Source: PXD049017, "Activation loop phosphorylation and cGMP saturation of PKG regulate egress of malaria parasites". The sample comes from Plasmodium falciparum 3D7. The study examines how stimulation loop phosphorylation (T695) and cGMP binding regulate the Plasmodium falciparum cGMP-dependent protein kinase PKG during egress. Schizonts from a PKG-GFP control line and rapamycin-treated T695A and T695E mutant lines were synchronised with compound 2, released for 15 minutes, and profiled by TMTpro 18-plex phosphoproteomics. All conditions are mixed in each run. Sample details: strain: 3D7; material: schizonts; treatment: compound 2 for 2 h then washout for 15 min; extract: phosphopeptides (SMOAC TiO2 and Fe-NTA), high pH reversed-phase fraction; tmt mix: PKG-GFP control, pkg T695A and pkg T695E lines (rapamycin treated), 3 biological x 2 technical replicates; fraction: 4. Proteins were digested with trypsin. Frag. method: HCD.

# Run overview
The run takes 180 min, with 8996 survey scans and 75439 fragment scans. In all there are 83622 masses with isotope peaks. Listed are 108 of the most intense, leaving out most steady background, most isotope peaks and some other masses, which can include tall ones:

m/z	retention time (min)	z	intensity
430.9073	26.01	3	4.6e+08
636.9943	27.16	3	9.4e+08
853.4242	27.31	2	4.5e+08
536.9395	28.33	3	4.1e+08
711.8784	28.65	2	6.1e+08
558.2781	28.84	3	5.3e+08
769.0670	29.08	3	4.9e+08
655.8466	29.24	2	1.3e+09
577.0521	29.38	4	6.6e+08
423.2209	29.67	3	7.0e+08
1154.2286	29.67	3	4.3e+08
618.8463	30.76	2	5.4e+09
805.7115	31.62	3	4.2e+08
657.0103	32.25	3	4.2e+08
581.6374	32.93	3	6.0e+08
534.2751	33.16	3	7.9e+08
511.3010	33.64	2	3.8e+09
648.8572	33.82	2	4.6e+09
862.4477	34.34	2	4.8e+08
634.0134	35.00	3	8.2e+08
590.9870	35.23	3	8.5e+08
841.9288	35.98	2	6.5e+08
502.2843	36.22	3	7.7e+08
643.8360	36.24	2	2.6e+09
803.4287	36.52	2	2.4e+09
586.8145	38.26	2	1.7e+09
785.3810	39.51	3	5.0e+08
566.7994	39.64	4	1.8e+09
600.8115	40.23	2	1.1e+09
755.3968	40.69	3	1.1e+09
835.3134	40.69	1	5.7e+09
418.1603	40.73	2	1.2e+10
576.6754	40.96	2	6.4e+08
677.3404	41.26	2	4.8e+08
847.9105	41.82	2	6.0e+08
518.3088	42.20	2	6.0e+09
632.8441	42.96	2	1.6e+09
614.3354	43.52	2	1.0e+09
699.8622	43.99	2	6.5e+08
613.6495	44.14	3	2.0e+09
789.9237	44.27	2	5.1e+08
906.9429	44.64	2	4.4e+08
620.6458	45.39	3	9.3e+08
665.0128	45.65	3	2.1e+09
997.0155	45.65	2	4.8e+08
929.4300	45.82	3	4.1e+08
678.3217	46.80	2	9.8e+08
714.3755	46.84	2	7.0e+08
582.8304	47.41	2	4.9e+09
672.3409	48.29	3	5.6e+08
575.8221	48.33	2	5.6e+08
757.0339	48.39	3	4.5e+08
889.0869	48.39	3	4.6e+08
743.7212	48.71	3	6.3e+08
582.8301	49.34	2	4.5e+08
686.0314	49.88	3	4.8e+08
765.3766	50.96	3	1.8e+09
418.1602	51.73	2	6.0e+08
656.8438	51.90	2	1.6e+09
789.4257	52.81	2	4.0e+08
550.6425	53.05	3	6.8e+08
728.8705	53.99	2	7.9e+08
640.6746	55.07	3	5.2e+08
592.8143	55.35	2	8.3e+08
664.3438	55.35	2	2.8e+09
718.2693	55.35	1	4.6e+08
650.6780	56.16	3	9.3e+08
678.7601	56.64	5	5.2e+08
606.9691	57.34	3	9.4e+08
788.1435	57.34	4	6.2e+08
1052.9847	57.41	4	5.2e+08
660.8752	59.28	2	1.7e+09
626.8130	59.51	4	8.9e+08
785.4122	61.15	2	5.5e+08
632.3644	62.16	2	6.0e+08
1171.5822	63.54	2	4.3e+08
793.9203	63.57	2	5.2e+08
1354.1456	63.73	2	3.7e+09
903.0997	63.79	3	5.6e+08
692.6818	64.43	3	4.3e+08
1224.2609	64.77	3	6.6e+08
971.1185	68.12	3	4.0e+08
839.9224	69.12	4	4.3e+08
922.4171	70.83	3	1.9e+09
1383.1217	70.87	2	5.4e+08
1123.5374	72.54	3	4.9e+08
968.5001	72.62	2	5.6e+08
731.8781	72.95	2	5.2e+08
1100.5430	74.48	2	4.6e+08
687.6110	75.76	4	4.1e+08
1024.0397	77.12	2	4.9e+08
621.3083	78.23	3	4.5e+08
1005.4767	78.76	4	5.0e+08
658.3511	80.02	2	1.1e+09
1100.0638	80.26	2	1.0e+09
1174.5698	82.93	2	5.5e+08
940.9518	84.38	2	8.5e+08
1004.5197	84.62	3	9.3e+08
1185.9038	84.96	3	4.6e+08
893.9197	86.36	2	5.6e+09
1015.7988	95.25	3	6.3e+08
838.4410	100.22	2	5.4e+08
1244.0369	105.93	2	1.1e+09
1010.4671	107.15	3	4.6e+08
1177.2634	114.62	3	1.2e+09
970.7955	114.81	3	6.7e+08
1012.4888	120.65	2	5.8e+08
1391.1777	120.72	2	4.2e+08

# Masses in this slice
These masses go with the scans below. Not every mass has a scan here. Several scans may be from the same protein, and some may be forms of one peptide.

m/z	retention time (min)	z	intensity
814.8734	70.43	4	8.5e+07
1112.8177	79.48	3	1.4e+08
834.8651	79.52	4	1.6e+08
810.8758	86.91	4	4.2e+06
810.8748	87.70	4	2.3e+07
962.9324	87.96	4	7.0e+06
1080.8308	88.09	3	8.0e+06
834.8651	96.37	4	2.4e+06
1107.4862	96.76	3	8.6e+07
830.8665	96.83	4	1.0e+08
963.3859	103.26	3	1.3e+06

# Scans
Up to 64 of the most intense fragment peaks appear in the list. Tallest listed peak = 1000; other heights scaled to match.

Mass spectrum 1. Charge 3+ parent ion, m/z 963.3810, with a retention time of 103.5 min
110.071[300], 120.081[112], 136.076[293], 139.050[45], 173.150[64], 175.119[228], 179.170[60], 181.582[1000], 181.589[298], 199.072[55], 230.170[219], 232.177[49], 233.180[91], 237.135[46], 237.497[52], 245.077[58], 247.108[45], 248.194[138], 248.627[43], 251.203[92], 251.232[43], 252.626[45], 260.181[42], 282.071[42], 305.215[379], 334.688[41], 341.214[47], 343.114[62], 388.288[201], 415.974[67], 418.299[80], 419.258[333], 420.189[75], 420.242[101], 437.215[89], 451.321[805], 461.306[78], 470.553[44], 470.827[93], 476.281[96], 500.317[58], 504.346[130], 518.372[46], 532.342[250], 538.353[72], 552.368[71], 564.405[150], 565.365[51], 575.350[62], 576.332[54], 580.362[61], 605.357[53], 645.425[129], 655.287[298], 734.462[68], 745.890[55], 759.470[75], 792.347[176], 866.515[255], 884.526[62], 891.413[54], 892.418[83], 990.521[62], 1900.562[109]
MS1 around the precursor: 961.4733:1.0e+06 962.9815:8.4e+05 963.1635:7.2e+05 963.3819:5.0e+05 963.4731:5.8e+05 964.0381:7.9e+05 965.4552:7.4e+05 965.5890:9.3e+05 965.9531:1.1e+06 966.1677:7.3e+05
Suggested sequence: [TMTpro]-NILNDDGS[Phospho]S[Phospho]DGNDTDVHSMFDR (confidence 60%); else [TMTpro]-NILNDDGS[Phospho]SDGNDT[Phospho]DVHSMFDR (confidence 10%); else [TMTpro]-NILNDDGSS[Phospho]DGNDT[Phospho]DVHSMFDR (confidence 10%)
Positional isomers that this scan does not fully resolve.
Source protein: cAMP-dependent protein kinase regulatory subunit (PF3D7_1223100, Q7KQK0), if the peptide is right
Peak annotations for the leading candidate:
y1: 175.119
y3: 437.215
y5: 655.287
y6: 792.347
y7: 891.413
b1: 419.258
b2: 532.342
b3: 645.425
b4: 759.470
y3-NH3: 420.189
a2: 504.346
imm(H): 110.071
imm(F): 120.081
cleaved tag: 305.215

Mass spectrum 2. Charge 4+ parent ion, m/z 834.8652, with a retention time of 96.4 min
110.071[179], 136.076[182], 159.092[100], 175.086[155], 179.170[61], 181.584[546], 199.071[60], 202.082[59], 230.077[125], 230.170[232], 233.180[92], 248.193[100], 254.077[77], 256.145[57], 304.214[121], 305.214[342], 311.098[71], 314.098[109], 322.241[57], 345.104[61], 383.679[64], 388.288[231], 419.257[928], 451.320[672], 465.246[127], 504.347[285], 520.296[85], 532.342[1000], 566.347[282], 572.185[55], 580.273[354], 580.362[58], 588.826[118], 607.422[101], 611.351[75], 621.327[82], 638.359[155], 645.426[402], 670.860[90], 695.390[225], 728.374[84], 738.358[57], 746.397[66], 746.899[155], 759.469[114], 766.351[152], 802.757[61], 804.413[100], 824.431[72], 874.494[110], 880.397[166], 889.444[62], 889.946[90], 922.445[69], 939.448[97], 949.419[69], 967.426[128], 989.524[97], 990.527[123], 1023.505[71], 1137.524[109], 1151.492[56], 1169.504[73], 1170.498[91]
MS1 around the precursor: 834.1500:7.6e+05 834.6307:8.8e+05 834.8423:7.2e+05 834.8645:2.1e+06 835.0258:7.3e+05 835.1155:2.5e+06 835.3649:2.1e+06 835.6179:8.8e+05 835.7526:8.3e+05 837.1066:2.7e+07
Suggested sequence: [TMTpro]-NILNDDGS[Phospho]S[Phospho]DGNDTDVHSM[Oxidation]FDRK[TMTpro] (confidence 40%); else [TMTpro]-NILNDDGS[Phospho]SDGNDT[Phospho]DVHSM[Oxidation]FDRK[TMTpro] (confidence 15%); else [TMTpro]-NILNDDGSS[Phospho]DGNDT[Phospho]DVHSM[Oxidation]FDRK[TMTpro] (confidence 10%); else [TMTpro]-NILNDDGS[Phospho]SDGNDTDVHS[Phospho]M[Oxidation]FDRK[TMTpro] (confidence 10%)
Positional isomers that this scan does not fully resolve.
Source protein: cAMP-dependent protein kinase regulatory subunit (PF3D7_1223100, Q7KQK0), if the peptide is right
Peak annotations for the leading candidate:
y1: 451.320
y2: 607.422
y2++: 304.214
b1: 419.257
b2: 532.342
b3: 645.426
b4: 759.469
b5: 874.494
b6: 989.524
a2: 504.347
NDD internal: 345.104
imm(H): 110.071
cleaved tag: 305.214

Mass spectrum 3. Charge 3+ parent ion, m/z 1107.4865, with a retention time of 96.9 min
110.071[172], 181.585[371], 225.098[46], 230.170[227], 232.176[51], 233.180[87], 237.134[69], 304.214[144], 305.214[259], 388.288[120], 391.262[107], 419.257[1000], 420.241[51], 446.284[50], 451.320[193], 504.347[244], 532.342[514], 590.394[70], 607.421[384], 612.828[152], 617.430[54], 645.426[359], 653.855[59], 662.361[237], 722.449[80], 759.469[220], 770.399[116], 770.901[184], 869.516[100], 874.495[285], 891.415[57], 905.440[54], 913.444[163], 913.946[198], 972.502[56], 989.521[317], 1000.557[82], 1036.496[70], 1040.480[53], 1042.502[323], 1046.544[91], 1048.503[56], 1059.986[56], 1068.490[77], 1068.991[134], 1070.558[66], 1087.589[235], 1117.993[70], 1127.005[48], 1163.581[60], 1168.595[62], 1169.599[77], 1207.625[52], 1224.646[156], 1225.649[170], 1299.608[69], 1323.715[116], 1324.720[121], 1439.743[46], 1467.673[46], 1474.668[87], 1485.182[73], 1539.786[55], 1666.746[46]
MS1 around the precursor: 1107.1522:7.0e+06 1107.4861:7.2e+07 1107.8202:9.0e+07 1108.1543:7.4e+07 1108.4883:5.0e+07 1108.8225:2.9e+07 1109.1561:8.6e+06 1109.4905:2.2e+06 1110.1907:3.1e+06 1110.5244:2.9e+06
Suggested sequence: [TMTpro]-NILNDDGS[Phospho]S[Phospho]DGNDTDVHSMFDRK[TMTpro] (confidence 99%)
Source protein: cAMP-dependent protein kinase regulatory subunit (PF3D7_1223100, Q7KQK0)
Peak annotations:
y1: 451.320
y2: 607.421
y2++: 304.214
y3: 722.449
y4: 869.516
y5: 1000.557
y6: 1087.589
y7: 1224.646
y7++: 612.828
y8: 1323.715
y8++: 662.361
y10: 1539.786
y10++: 770.399
y13++: 913.444
b1: 419.257
b2: 532.342
b3: 645.426
b4: 759.469
b5: 874.495
b6: 989.521
b7: 1046.544
y2-NH3: 590.394
y6-NH3: 1070.558
y7-NH3: 1207.625
b6-NH3: 972.502
a1: 391.262
a2: 504.347
a3: 617.430
HS internal: 225.098
VH internal: 237.134
imm(H): 110.071
cleaved tag: 305.214
y10++ isotope: 770.901
y13++ isotope: 913.946
y7 isotope: 1225.649
y8 isotope: 1324.720

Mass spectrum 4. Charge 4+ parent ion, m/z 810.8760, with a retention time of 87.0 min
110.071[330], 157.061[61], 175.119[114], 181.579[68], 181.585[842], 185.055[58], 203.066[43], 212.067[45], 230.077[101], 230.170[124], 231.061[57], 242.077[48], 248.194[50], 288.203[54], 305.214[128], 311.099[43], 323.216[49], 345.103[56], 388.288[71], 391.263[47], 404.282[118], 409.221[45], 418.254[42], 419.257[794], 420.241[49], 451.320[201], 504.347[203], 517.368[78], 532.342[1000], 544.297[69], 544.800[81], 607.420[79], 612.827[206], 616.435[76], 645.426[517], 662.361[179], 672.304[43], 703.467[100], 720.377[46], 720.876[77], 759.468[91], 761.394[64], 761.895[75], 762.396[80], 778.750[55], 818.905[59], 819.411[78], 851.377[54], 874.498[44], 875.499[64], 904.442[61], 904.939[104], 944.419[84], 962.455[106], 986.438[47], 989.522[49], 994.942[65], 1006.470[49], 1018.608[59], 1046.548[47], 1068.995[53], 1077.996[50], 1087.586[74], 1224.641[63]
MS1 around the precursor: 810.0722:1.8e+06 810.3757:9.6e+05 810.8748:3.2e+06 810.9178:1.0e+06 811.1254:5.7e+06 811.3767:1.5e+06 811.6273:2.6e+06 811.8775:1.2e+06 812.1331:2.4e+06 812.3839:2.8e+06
Compared with scan 3, this peptide measures about 79.96 Da lighter. The peaks in common include scan 3's b6, b7, y1, y2, y6, y7, y7++ and y8++.
Suggested sequence: [TMTpro]-NILNDDGSSDGNDT[Phospho]DVHSMFDRK[TMTpro] (confidence 98%)
Source protein: cAMP-dependent protein kinase regulatory subunit (PF3D7_1223100, Q7KQK0)
Peak annotations:
y1: 451.320
y2: 607.420
y6: 1087.586
y6++: 544.297
y7: 1224.641
y7++: 612.827
y8++: 662.361
b1: 419.257
b2: 532.342
b3: 645.426
b4: 759.468
b5: 874.498
b6: 989.522
b7: 1046.548
y10-H3PO4++: 761.394
y11-H3PO4++: 818.905
y13-H3PO4++: 904.442
y13-H2O++: 944.419
a1: 391.263
a2: 504.347
SD-H2O internal: 185.055
SD internal: 203.066
ND internal: 230.077
DD internal: 231.061
NDD internal: 345.103
imm(H): 110.071
cleaved tag: 305.214
y6++ isotope: 544.800
y10-H3PO4++ isotope: 761.895
y10-H3PO4++ 2nd isotope: 762.396
y11-H3PO4++ isotope: 819.411
y13-H3PO4++ isotope: 904.939

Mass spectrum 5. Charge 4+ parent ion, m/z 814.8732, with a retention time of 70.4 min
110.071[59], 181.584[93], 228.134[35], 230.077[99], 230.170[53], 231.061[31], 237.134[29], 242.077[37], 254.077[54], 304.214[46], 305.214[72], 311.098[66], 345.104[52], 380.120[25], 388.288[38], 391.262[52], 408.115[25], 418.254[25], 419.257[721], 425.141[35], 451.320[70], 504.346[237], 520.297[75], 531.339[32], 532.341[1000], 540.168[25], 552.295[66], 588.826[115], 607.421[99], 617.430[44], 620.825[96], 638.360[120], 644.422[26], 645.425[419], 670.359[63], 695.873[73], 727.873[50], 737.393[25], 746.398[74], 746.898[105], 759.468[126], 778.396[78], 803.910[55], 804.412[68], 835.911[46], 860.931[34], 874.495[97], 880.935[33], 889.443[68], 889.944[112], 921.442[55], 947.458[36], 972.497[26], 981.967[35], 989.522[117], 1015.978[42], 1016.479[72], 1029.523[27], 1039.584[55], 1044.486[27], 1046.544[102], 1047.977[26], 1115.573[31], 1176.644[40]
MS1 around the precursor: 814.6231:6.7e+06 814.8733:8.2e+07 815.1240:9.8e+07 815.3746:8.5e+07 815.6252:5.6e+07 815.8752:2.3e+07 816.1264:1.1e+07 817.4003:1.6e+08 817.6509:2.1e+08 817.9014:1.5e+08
Against scan 4, this peptide measures about 15.99 Da heavier. Shared peaks include that scan's b2, b3, b4, b5, b6, b7, y1 and y2. Shifted by that mass, divided by the ion's charge: that scan's y6++ to 552.295, y7++ to 620.825, y8++ to 670.359.
Suggested sequence: [TMTpro]-NILNDDGS[Phospho]SDGNDTDVHSM[Oxidation]FDRK[TMTpro] (confidence 55%); else [TMTpro]-NILNDDGSS[Phospho]DGNDTDVHSM[Oxidation]FDRK[TMTpro] (confidence 40%)
Positional isomers that this scan does not fully resolve.
Source protein: cAMP-dependent protein kinase regulatory subunit (PF3D7_1223100, Q7KQK0)
Peak annotations for the leading candidate:
y1: 451.320
y2: 607.421
y2++: 304.214
y6++: 552.295
y7++: 620.825
y8++: 670.359
y9++: 727.873
y10++: 778.396
y11++: 835.911
y13++: 921.442
b1: 419.257
b2: 532.341
b3: 645.425
b4: 759.468
b5: 874.495
b6: 989.522
b7: 1046.544
y6-CH4SO: 1039.584
y6-CH4SO++: 520.297
y7-CH4SO: 1176.644
y7-CH4SO++: 588.826
y8-CH4SO++: 638.360
y9-CH4SO++: 695.873
y10-CH4SO++: 746.398
y11-CH4SO++: 803.910
y13-CH4SO++: 889.443
b6-NH3: 972.497
b7-NH3: 1029.523
b8-H3PO4: 1115.573
a1: 391.262
a2: 504.346
a3: 617.430
LN internal: 228.134
ND internal: 230.077
DD internal: 231.061
VH internal: 237.134
NDD internal: 345.104
imm(H): 110.071
cleaved tag: 305.214
y10-CH4SO++ isotope: 746.898
y11-CH4SO++ isotope: 804.412
y13-CH4SO++ isotope: 889.944

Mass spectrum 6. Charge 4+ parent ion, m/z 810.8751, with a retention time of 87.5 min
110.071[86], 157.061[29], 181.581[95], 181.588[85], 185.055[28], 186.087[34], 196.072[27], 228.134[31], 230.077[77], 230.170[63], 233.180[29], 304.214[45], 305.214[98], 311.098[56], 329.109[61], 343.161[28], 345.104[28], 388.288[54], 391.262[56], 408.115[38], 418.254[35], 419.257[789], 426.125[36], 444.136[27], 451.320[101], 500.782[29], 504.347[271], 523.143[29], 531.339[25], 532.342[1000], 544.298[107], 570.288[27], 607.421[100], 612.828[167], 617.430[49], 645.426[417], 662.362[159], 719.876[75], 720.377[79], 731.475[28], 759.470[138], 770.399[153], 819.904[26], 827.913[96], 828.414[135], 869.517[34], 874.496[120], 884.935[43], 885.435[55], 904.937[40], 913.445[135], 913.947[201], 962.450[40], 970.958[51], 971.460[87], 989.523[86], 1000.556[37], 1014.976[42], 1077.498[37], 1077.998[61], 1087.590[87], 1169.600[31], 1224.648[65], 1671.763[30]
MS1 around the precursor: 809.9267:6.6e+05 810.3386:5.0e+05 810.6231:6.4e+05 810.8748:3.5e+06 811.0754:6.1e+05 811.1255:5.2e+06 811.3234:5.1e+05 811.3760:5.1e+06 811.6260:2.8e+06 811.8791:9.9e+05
Same precursor as scan 4. A modification may sit on another residue here, which would move the fragments between the two sites. The peaks in common include that scan's b6, y1, y2, y6, y6++, y7, y7++ and y8++.
Suggested sequence: [TMTpro]-NILNDDGS[Phospho]SDGNDTDVHSMFDRK[TMTpro] (confidence 50%); else [TMTpro]-NILNDDGSS[Phospho]DGNDTDVHSMFDRK[TMTpro] (confidence 45%)
Positional isomers that this scan does not fully resolve.
Source protein: cAMP-dependent protein kinase regulatory subunit (PF3D7_1223100, Q7KQK0)
Peak annotations for the leading candidate:
y1: 451.320
y2: 607.421
y2++: 304.214
y4: 869.517
y5: 1000.556
y5++: 500.782
y6: 1087.590
y6++: 544.298
y7: 1224.648
y7++: 612.828
y8++: 662.362
y9++: 719.876
y10++: 770.399
y11++: 827.913
y12++: 884.935
y13++: 913.445
y14++: 970.958
b1: 419.257
b2: 532.342
b3: 645.426
b4: 759.470
b5: 874.496
b6: 989.523
y13-NH3++: 904.937
y14-NH3++: 962.450
y17-H3PO4++: 1077.498
a1: 391.262
a2: 504.347
a3: 617.430
a4: 731.475
LN internal: 228.134
ND internal: 230.077
LND internal: 343.161
NDD internal: 345.104
imm(H): 110.071
cleaved tag: 305.214
y9++ isotope: 720.377
y11++ isotope: 828.414
y12++ isotope: 885.435
y13++ isotope: 913.947
y14++ isotope: 971.460
y17-H3PO4++ isotope: 1077.998

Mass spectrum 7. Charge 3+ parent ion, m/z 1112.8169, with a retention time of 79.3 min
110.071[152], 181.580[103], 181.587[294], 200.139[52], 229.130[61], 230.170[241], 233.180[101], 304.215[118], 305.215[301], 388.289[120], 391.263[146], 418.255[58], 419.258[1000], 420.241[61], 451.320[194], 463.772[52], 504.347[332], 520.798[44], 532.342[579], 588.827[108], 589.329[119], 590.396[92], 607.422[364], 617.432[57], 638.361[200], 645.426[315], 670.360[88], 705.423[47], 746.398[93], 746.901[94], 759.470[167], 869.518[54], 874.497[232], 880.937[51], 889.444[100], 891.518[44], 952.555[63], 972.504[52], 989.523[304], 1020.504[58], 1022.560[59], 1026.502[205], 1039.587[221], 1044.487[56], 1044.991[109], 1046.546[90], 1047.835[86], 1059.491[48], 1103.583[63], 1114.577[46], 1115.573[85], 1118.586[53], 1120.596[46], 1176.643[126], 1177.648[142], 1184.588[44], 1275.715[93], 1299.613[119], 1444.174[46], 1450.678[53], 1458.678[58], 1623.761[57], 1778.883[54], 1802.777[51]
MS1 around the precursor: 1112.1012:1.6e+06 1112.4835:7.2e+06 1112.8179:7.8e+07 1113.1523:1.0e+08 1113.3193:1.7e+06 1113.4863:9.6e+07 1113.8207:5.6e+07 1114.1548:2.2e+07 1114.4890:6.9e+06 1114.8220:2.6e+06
Against scan 3, the neutral mass is about 15.99 Da heavier. The peaks in common include that scan's b4, b5, b6, b7, y1, y2, y2++ and y4. Moved by the same mass, divided by the ion's charge: that scan's y6 to 1103.583, y8++ to 670.360.
Suggested sequence: [TMTpro]-NILNDDGS[Phospho]S[Phospho]DGNDTDVHSM[Oxidation]FDRK[TMTpro] (confidence 85%); else [TMTpro]-NILNDDGS[Phospho]SDGNDT[Phospho]DVHSM[Oxidation]FDRK[TMTpro] (confidence 10%); else [TMTpro]-NILNDDGSS[Phospho]DGNDT[Phospho]DVHSM[Oxidation]FDRK[TMTpro] (confidence 5%)
Positional isomers that this scan does not fully resolve.
Source protein: cAMP-dependent protein kinase regulatory subunit (PF3D7_1223100, Q7KQK0)
Peak annotations for the leading candidate:
y1: 451.320
y2: 607.422
y2++: 304.215
y4: 869.518
y6: 1103.583
y8++: 670.360
b1: 419.258
b2: 532.342
b3: 645.426
b4: 759.470
b5: 874.497
b6: 989.523
b7: 1046.546
y2-NH3: 590.396
y3-NH3: 705.423
y5-CH4SO: 952.555
y6-CH4SO: 1039.587
y7-CH4SO: 1176.643
y8-CH4SO: 1275.715
y8-CH4SO++: 638.361
b6-NH3: 972.504
b8-H3PO4: 1115.573
a1: 391.263
a2: 504.347
a3: 617.432
imm(H): 110.071
cleaved tag: 305.215
y7-CH4SO isotope: 1177.648

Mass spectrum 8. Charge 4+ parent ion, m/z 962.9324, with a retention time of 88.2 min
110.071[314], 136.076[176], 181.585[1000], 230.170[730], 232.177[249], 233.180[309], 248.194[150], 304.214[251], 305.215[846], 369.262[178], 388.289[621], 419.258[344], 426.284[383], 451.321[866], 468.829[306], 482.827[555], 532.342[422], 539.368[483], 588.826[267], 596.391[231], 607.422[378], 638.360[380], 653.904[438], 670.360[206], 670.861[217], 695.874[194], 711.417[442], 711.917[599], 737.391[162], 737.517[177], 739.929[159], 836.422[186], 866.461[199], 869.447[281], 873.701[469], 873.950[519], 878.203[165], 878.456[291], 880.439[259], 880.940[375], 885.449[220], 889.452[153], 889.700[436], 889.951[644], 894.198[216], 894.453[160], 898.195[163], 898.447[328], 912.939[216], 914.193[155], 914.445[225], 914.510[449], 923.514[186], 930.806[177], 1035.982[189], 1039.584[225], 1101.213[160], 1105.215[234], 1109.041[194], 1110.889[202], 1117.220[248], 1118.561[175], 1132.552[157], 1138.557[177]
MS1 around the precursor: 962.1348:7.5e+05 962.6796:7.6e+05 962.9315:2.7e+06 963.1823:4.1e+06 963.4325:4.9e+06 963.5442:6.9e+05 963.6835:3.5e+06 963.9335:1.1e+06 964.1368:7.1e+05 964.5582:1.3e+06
Against scan 7, the neutral mass is about 512.27 Da heavier. The peaks in common include scan 7's y1, y2, y2++ and y8++.
Suggested sequence: [TMTpro]-K[TMTpro]NILNDDGS[Phospho]S[Phospho]DGNDT[Phospho]DVHSM[Oxidation]FDRK[TMTpro] (confidence 60%); else [TMTpro]-K[TMTpro]NILNDDGSS[Phospho]DGNDT[Phospho]DVHS[Phospho]M[Oxidation]FDRK[TMTpro] (confidence 5%)
Positional isomers that this scan does not fully resolve.
Source protein: cAMP-dependent protein kinase regulatory subunit (PF3D7_1223100, Q7KQK0), if the peptide is right
Peak annotations for the leading candidate:
y1: 451.321
y2: 607.422
y2++: 304.214
y8++: 670.360
b1: 737.517
b1++: 369.262
b2++: 426.284
b3++: 482.827
b4++: 539.368
b5++: 596.391
b6++: 653.904
b7++: 711.417
b8++: 739.929
y6-CH4SO: 1039.584
y8-CH4SO++: 638.360
imm(H): 110.071
cleaved tag: 305.215
y8++ isotope: 670.861
b7++ isotope: 711.917

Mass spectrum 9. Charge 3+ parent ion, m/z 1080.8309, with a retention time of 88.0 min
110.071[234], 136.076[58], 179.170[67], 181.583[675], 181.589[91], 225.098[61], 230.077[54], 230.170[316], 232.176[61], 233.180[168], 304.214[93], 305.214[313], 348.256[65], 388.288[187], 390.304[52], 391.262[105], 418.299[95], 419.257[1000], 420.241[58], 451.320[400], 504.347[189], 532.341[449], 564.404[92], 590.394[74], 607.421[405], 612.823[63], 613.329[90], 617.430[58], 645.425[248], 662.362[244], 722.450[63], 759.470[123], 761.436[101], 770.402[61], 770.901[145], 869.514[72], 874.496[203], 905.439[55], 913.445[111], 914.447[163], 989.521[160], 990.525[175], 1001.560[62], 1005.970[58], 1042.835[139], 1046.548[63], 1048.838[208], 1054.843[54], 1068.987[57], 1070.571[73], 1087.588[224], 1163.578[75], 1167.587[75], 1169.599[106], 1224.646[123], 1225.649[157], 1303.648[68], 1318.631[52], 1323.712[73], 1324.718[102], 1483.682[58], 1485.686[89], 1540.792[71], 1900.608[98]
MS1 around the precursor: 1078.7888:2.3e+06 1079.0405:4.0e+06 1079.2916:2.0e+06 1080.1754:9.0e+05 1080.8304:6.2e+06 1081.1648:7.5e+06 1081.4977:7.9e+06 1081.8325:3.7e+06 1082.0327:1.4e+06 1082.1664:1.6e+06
Suggested sequence: [TMTpro]-NILNDDGS[Phospho]SDGNDTDVHSMFDRK[TMTpro] (confidence 50%); else [TMTpro]-NILNDDGSS[Phospho]DGNDTDVHSMFDRK[TMTpro] (confidence 50%)
Positional isomers that this scan does not fully resolve.
Source protein: cAMP-dependent protein kinase regulatory subunit (PF3D7_1223100, Q7KQK0)
Peak annotations for the leading candidate:
y1: 451.320
y2: 607.421
y2++: 304.214
y3: 722.450
y4: 869.514
y6: 1087.588
y7: 1224.646
y7++: 612.823
y8: 1323.712
y8++: 662.362
y10++: 770.402
y13++: 913.445
b1: 419.257
b2: 532.341
b3: 645.425
b4: 759.470
b5: 874.496
b6: 989.521
b7: 1046.548
y2-NH3: 590.394
y6-NH3: 1070.571
y15-NH3++: 1005.970
a1: 391.262
a2: 504.347
a3: 617.430
HS internal: 225.098
ND internal: 230.077
imm(H): 110.071
cleaved tag: 305.214
y7++ isotope: 613.329
b6 isotope: 990.525
y7 isotope: 1225.649
y8 isotope: 1324.718

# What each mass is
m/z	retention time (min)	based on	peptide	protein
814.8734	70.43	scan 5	[TMTpro]-NILNDDGS[Phospho]SDGNDTDVHSM[Oxidation]FDRK[TMTpro] (site uncertain)	cAMP-dependent protein kinase regulatory subunit (Q7KQK0)
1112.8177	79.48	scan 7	[TMTpro]-NILNDDGS[Phospho]S[Phospho]DGNDTDVHSM[Oxidation]FDRK[TMTpro] (site uncertain)	cAMP-dependent protein kinase regulatory subunit (Q7KQK0)
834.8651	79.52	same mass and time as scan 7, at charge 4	[TMTpro]-NILNDDGS[Phospho]S[Phospho]DGNDTDVHSM[Oxidation]FDRK[TMTpro] (site uncertain)	cAMP-dependent protein kinase regulatory subunit (Q7KQK0)
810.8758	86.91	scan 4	[TMTpro]-NILNDDGSSDGNDT[Phospho]DVHSMFDRK[TMTpro]	cAMP-dependent protein kinase regulatory subunit (Q7KQK0)
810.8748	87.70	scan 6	[TMTpro]-NILNDDGS[Phospho]SDGNDTDVHSMFDRK[TMTpro] (site uncertain)	cAMP-dependent protein kinase regulatory subunit (Q7KQK0)
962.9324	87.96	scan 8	[TMTpro]-K[TMTpro]NILNDDGS[Phospho]S[Phospho]DGNDT[Phospho]DVHSM[Oxidation]FDRK[TMTpro] (uncertain)	cAMP-dependent protein kinase regulatory subunit (Q7KQK0), if the peptide is right
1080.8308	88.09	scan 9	[TMTpro]-NILNDDGS[Phospho]SDGNDTDVHSMFDRK[TMTpro] (site uncertain)	cAMP-dependent protein kinase regulatory subunit (Q7KQK0)
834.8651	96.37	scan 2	[TMTpro]-NILNDDGS[Phospho]S[Phospho]DGNDTDVHSM[Oxidation]FDRK[TMTpro] (only a guess)	cAMP-dependent protein kinase regulatory subunit (Q7KQK0), if the peptide is right
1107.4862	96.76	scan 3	[TMTpro]-NILNDDGS[Phospho]S[Phospho]DGNDTDVHSMFDRK[TMTpro]	cAMP-dependent protein kinase regulatory subunit (Q7KQK0)
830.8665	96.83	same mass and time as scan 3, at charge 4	[TMTpro]-NILNDDGS[Phospho]S[Phospho]DGNDTDVHSMFDRK[TMTpro]	cAMP-dependent protein kinase regulatory subunit (Q7KQK0)
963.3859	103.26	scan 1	[TMTpro]-NILNDDGS[Phospho]S[Phospho]DGNDTDVHSMFDR (uncertain)	cAMP-dependent protein kinase regulatory subunit (Q7KQK0), if the peptide is right